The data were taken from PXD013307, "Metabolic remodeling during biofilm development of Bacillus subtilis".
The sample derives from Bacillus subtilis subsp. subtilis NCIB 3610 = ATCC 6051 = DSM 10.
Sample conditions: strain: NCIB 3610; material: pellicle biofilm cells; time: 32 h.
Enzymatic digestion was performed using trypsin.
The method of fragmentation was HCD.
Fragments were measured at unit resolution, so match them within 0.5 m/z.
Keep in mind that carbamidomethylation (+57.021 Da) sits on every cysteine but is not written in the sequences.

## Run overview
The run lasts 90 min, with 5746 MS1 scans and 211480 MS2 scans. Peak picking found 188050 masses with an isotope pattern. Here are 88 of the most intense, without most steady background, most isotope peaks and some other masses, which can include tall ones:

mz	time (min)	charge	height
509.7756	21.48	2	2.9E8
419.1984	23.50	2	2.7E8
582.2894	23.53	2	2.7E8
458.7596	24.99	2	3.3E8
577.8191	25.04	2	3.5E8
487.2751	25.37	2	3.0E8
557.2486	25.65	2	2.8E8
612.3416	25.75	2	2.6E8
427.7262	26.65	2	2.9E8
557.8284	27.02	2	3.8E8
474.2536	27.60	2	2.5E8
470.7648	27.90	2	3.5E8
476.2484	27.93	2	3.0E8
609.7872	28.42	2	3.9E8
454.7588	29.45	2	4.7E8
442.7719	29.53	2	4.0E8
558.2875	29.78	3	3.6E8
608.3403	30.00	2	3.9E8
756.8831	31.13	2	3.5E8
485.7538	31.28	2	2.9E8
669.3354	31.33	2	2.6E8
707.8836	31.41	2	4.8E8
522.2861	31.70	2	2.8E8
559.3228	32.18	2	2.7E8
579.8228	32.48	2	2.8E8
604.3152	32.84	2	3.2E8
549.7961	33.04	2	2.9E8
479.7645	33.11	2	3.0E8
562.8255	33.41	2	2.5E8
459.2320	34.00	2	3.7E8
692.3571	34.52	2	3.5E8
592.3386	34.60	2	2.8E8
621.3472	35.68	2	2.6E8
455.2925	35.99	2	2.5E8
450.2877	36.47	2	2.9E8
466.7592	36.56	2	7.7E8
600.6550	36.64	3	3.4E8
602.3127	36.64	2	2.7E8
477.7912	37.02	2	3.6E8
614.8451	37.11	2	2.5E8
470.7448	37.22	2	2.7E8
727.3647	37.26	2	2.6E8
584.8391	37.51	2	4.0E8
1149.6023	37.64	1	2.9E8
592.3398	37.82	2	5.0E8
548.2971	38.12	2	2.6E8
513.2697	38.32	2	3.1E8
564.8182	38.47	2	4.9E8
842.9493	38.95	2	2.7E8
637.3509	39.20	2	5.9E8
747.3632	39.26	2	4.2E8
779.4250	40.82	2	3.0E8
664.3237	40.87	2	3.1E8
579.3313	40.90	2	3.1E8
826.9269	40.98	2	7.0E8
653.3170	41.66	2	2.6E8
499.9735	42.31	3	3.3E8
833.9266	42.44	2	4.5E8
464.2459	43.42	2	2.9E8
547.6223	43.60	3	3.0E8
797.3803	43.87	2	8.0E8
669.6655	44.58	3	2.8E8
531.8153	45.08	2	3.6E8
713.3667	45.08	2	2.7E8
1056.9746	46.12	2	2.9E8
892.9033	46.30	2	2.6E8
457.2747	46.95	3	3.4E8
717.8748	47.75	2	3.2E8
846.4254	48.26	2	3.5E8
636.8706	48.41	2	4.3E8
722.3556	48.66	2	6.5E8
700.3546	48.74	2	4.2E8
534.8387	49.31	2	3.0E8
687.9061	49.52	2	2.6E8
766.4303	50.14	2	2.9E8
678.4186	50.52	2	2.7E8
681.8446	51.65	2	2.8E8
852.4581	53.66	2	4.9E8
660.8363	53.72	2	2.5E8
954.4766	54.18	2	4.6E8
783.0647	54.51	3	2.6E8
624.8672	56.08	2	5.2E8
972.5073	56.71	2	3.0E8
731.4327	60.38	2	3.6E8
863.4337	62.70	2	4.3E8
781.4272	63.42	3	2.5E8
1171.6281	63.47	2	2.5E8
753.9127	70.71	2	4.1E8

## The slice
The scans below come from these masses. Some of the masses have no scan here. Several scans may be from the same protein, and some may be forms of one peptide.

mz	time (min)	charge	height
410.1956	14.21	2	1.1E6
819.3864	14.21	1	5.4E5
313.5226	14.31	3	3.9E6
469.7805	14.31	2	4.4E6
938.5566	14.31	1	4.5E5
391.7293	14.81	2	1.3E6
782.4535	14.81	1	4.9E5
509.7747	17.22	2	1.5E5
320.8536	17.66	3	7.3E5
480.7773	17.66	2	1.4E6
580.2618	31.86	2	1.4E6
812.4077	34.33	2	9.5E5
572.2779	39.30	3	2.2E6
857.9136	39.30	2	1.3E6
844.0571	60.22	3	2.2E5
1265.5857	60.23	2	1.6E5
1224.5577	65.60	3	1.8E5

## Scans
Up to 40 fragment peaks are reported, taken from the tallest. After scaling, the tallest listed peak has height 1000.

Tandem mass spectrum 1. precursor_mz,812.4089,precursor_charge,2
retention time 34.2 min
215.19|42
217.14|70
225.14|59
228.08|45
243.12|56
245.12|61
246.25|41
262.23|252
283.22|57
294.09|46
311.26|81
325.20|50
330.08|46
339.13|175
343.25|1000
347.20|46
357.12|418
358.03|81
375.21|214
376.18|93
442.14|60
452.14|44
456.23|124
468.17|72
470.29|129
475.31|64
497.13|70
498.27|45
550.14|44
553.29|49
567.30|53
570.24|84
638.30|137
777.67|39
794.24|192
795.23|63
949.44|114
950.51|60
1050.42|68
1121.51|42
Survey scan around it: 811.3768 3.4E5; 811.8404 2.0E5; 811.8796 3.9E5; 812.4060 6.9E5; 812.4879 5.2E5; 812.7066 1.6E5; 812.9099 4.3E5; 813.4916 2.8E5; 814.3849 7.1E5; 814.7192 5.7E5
Identified fragments: 638.30 = y5, 949.44 = y8 +PTI, 1050.42 = y9 +T, 375.21 = b3 +M(+15.99)NI, 357.12 = b3-H2O, 347.20 = a3, 262.23 = y2 or b2, 950.51 = y8 isotope
ID: M(+15.99)NIQATPTIYVNDK
Estimated probability: 0.99
Source protein: Disulfide bond formation protein D (bdbD, O32218)

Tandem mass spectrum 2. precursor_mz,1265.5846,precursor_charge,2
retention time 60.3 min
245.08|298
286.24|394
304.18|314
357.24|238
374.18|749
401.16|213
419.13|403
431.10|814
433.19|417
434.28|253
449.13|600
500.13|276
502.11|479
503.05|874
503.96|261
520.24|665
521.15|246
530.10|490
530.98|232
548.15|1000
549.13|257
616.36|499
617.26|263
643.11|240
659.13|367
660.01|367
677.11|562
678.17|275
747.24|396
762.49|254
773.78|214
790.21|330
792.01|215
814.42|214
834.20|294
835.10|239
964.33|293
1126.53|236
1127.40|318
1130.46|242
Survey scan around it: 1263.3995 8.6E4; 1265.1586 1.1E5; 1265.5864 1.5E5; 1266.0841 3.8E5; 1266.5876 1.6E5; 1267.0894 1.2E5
Identified fragments: 374.18 = y3 +NIK, 503.05 = y4 +E, 616.36 = y5 +L, 747.24 = y6 +M, 834.20 = y7 +S, 1126.53 = y9 +YE, 245.08 = b2 +ED, 449.13 = b4 +FG, 548.15 = b5 +V, 677.11 = b6 +E, 790.21 = b7 +I, 357.24 = y3-NH3, 431.10 = b4-H2O, 530.10 = b5-H2O, 659.13 = b6-H2O, 503.96 = y4 isotope, 530.98 = b5-H2O isotope, 549.13 = b5 isotope, 617.26 = y5 isotope, 678.17 = b6 isotope
ID: EDFGVEIDPSSIDYESMLENIK
Estimated probability: 0.99
Source protein: Uncharacterized protein (zpdP, S5DQA5)

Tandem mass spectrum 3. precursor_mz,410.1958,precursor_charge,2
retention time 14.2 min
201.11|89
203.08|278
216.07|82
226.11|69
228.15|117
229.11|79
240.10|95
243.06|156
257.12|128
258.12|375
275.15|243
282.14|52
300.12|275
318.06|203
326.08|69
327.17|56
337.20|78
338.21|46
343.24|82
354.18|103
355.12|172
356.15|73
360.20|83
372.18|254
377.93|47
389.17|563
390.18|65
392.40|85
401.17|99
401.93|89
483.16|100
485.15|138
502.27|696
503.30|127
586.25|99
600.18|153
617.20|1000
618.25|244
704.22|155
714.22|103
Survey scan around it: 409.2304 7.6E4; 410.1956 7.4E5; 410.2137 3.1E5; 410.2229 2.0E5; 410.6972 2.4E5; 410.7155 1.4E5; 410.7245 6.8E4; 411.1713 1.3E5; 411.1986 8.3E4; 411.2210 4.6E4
Identified fragments: 275.15 = y2 +QK, 389.17 = y3 +N, 502.27 = y4 +L, 617.20 = y5 +D, 704.22 = y6 +S, 203.08 = b2 +DS, 318.06 = b3 +D, 257.12 = y2-H2O, 258.12 = y2-NH3, 372.18 = y3-NH3, 300.12 = b3-H2O or y5-H2O²⁺, 401.17 = p-H2O²⁺, 390.18 = y3 isotope, 503.30 = y4 isotope, 618.25 = y5 isotope
ID: DSDLNQK
Estimated probability: 0.99
Source protein: Disulfide bond formation protein D (bdbD, O32218)

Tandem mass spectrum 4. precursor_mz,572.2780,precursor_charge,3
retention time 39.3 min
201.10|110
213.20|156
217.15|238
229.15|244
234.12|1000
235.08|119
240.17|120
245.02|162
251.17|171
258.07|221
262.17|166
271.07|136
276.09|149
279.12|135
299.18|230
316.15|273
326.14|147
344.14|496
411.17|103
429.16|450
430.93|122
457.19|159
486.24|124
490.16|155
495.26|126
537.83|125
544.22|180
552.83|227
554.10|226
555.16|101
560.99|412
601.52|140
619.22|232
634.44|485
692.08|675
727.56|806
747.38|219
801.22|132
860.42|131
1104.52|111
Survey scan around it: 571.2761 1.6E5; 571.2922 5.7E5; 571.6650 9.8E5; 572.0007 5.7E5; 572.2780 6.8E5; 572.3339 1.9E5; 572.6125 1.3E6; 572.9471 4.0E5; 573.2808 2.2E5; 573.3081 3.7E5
Identified fragments: 276.09 = y2 +EK, 490.16 = y4 +TI, 619.22 = y5 +E, 747.38 = y6 +K, 860.42 = y7 +I, 430.93 = y7²⁺, 495.26 = y8²⁺ +E, 1104.52 = y9 +D, 552.83 = y9²⁺, 634.44 = y10²⁺ +Y, 692.08 = y11²⁺ +D, 727.56 = y12²⁺ +A, 801.22 = y13²⁺ +F, 262.17 = b2 +NF, 258.07 = y2-H2O, 486.24 = y8-H2O²⁺, 245.02 = b2-NH3, 316.15 = b3-NH3, 234.12 = a2
ID: NFADYDEIKETIEK
Estimated probability: 0.99
Source protein: Disulfide bond formation protein D (bdbD, O32218)

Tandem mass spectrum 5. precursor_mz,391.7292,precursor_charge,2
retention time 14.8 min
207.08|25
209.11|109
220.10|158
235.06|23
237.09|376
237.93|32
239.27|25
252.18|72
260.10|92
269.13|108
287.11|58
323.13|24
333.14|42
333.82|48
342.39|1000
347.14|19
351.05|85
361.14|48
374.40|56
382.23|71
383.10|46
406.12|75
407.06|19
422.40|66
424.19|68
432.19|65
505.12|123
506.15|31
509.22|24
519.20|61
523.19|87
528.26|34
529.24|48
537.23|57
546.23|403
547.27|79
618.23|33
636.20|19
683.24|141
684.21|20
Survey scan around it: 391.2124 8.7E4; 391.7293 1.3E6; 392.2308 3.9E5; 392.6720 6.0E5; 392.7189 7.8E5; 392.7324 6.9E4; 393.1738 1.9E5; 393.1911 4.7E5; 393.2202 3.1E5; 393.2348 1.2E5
Identified fragments: 260.10 = y2 +IK, 361.14 = y3 +T, 432.19 = y4 +A, 546.23 = y5 +N, 683.24 = y6 +H, 342.39 = y6²⁺, 237.09 = b2 +VH, 351.05 = b3 +N, 523.19 = b5 +AT, 636.20 = b6 +I, 528.26 = y5-H2O, 529.24 = y5-NH3, 505.12 = b5-H2O, 618.23 = b6-H2O, 209.11 = a2, 323.13 = a3, 547.27 = y5 isotope, 684.21 = y6 isotope
ID: VHNATIK
Estimated probability: 0.99
Source protein: Small ribosomal subunit protein bS20 (rpsT, P21477)

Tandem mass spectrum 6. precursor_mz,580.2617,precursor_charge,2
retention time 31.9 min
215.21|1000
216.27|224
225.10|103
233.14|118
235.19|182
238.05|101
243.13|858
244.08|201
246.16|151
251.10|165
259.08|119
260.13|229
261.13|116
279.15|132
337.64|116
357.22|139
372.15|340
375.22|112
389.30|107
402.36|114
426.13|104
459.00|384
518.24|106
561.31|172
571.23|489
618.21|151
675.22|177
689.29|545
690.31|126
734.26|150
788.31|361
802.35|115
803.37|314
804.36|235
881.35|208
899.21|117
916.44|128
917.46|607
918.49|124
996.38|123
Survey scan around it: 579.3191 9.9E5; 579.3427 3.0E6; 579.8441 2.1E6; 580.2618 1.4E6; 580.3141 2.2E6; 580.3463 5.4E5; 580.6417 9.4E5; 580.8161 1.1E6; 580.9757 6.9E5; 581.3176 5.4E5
Identified fragments: 260.13 = y2 +IK, 389.30 = y3 +E, 518.24 = y4 +E, 734.26 = y6 +SE, 881.35 = y7 +F, 996.38 = y8 +D, 279.15 = b2 +YD, 426.13 = b3 +F, 243.13 = y2-NH3, 372.15 = y3-NH3, 251.10 = a2, 571.23 = p-H2O²⁺
ID: YDFSEEEIK
Estimated probability: 0.99
Source protein: Uncharacterized protein (zpdP, S5DQA5)

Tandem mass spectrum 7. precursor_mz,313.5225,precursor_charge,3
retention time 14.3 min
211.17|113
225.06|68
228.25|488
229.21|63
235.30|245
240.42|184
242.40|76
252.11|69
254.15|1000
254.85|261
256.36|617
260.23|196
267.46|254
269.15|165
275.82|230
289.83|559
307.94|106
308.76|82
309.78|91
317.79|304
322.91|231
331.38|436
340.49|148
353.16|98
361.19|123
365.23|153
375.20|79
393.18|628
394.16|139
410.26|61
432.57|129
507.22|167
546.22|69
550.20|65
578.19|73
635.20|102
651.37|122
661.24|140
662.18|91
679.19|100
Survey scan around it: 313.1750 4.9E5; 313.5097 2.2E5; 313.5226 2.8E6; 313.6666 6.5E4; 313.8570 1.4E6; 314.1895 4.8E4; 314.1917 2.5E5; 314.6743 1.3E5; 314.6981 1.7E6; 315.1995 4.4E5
Compared with scan 5, this peptide measures about 156.10 Da heavier. Shared peaks include that scan's y2, y3 and y5. Shifted by that mass: that scan's b2 to 393.18 (b3 here), b3 to 507.22 (b4 here).
Identified fragments: 260.23 = y2 +IK, 361.19 = y3 +T, 546.22 = y5 +NA, 393.18 = b3 +RVH, 507.22 = b4 +N, 254.15 = b4²⁺, 578.19 = b5 +A, 289.83 = b5²⁺, 340.49 = b6²⁺ +T, 375.20 = b3-H2O, 331.38 = b6-H2O²⁺, 228.25 = a2, 365.23 = a3, 394.16 = b3 isotope
ID: RVHNATIK
Estimated probability: 0.99
Source protein: Small ribosomal subunit protein bS20 (rpsT, P21477)

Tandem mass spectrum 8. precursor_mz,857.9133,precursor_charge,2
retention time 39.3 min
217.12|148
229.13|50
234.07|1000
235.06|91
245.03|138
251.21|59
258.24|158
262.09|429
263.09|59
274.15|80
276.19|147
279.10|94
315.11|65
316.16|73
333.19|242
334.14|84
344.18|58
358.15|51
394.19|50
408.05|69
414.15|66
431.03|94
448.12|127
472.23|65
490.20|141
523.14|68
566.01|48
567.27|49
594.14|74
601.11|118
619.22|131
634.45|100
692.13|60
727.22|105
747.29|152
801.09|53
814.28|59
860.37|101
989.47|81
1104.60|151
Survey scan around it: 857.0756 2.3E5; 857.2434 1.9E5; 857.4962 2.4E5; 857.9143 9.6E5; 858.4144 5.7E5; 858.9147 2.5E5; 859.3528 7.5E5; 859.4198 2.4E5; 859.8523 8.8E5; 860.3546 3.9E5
Same neutral mass as scan 4, at another charge and at about the same time. The peaks in common include scan 4's y4, y5, y6, y7, y9, y10²⁺, y12²⁺ and y13²⁺.
Identified fragments: 276.19 = y2 +EK, 490.20 = y4 +TI, 619.22 = y5 +E, 747.29 = y6 +K, 860.37 = y7 +I, 989.47 = y8 +E, 1104.60 = y9 +D, 634.45 = y10²⁺ +Y, 727.22 = y12²⁺ +AD, 801.09 = y13²⁺ +F, 262.09 = b2 +NF, 333.19 = b3 +A, 448.12 = b4 +D, 472.23 = y4-H2O, 601.11 = y5-H2O, 245.03 = b2-NH3, 315.11 = b3-H2O, 316.16 = b3-NH3, 594.14 = b5-NH3, 234.07 = a2, 431.03 = b4-NH3 or y7²⁺
ID: NFADYDEIKETIEK
Estimated probability: 0.99
Source protein: Disulfide bond formation protein D (bdbD, O32218)

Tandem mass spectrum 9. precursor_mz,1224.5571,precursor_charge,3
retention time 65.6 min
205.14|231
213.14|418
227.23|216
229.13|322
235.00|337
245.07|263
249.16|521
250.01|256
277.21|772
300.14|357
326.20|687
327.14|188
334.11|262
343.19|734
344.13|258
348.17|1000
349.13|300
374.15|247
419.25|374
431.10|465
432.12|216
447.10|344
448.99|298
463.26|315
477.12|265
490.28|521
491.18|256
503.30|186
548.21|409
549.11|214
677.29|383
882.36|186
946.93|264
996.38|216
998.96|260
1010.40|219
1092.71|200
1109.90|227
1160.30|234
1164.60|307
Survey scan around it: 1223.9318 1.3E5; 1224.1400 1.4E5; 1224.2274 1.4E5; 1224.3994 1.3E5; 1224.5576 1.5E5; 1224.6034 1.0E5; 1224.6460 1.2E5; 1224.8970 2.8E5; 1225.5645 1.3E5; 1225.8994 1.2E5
Identified fragments: 996.38 = y8, 998.96 = y25³⁺, 245.07 = b2 +ED, 448.99 = b4 +FG, 548.21 = b5 +V, 677.29 = b6 +E, 374.15 = b3-H2O, 431.10 = b4-H2O
ID: EDFGVEIDPSSIDYESMLENIKYDFSEEEIK via the M+1 peak
Estimated probability: 0.55
Source protein: Uncharacterized protein (zpdP, S5DQA5), if the peptide is right

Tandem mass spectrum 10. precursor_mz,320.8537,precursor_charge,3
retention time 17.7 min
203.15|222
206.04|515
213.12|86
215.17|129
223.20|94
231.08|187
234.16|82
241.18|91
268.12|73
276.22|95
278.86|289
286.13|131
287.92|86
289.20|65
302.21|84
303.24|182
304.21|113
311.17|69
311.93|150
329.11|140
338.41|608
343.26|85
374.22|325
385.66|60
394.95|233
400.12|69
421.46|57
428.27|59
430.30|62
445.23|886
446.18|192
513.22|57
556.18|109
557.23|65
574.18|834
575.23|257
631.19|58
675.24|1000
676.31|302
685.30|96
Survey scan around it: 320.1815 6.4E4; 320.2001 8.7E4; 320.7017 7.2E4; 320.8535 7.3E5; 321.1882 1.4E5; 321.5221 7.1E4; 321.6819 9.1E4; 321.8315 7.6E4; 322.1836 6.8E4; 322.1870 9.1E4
Identified fragments: 303.24 = y2 +KR, 374.22 = y3 +A, 445.23 = y4 +A, 223.20 = y4²⁺, 574.18 = y5 +E, 287.92 = y5²⁺, 675.24 = y6 +T, 338.41 = y6²⁺, 394.95 = y7²⁺ +L, 430.30 = y8²⁺ +A, 286.13 = b3 +TAL, 428.27 = y4-NH3, 268.12 = b3-H2O, 446.18 = y4 isotope, 575.23 = y5 isotope, 676.31 = y6 isotope
ID: TALTEAAKR
Estimated probability: 0.99
Source protein: Small ribosomal subunit protein bS20 (rpsT, P21477)

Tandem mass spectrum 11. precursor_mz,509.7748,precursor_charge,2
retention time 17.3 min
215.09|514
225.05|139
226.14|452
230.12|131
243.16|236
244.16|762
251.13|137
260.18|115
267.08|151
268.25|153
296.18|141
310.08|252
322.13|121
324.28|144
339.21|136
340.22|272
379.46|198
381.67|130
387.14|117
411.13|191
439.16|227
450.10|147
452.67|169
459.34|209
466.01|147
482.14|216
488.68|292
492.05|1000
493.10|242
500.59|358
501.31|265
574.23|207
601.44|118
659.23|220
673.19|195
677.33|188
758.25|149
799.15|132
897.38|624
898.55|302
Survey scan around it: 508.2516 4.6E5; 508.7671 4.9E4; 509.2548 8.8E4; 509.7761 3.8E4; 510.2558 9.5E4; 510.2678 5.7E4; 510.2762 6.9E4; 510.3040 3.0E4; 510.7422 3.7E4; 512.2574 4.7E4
Identified fragments: 574.23 = y4, 459.34 = y7²⁺ +KTN, 230.12 = b2 +TK, 500.59 = p-H2O²⁺
ID: TKTNNERR
Estimated probability: 0.40
Source protein: Small ribosomal subunit protein bS20 (rpsT, P21477), if the peptide is right

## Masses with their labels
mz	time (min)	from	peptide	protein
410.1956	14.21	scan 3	DSDLNQK	bdbD
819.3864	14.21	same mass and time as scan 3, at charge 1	DSDLNQK	bdbD
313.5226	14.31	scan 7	RVHNATIK	rpsT
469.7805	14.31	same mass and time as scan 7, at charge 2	RVHNATIK	rpsT
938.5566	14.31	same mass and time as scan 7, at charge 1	RVHNATIK	rpsT
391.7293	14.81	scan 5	VHNATIK	rpsT
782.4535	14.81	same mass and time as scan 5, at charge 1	VHNATIK	rpsT
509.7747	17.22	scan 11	TKTNNERR (only a guess)	rpsT, if the peptide is right
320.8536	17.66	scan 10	TALTEAAKR	rpsT
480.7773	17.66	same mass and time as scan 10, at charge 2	TALTEAAKR	rpsT
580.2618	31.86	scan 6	YDFSEEEIK	zpdP
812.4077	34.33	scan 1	M(+15.99)NIQATPTIYVNDK	bdbD
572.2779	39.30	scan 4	NFADYDEIKETIEK	bdbD
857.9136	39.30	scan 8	NFADYDEIKETIEK	bdbD
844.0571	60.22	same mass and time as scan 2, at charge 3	EDFGVEIDPSSIDYESMLENIK	zpdP
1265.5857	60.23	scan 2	EDFGVEIDPSSIDYESMLENIK	zpdP
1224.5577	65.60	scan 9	EDFGVEIDPSSIDYESMLENIKYDFSEEEIK via the M+1 peak (uncertain)	zpdP, if the peptide is right

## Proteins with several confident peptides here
- Scans 1, 3, 4 and 8: 3 peptides of Disulfide bond formation protein D (bdbD, O32218). These scans cover residues 180-200 and 204-217 of its 222 residues.
- Scans 2 and 6: 2 peptides of Uncharacterized protein (zpdP, S5DQA5). These scans cover residues 22-52 of its 71 residues. Scan 9 may belong here too.
- Scans 5, 7 and 10: 3 peptides of Small ribosomal subunit protein bS20 (rpsT, P21477). These scans cover residues 18-25 and 49-57 of its 88 residues. Scan 11 may belong here too.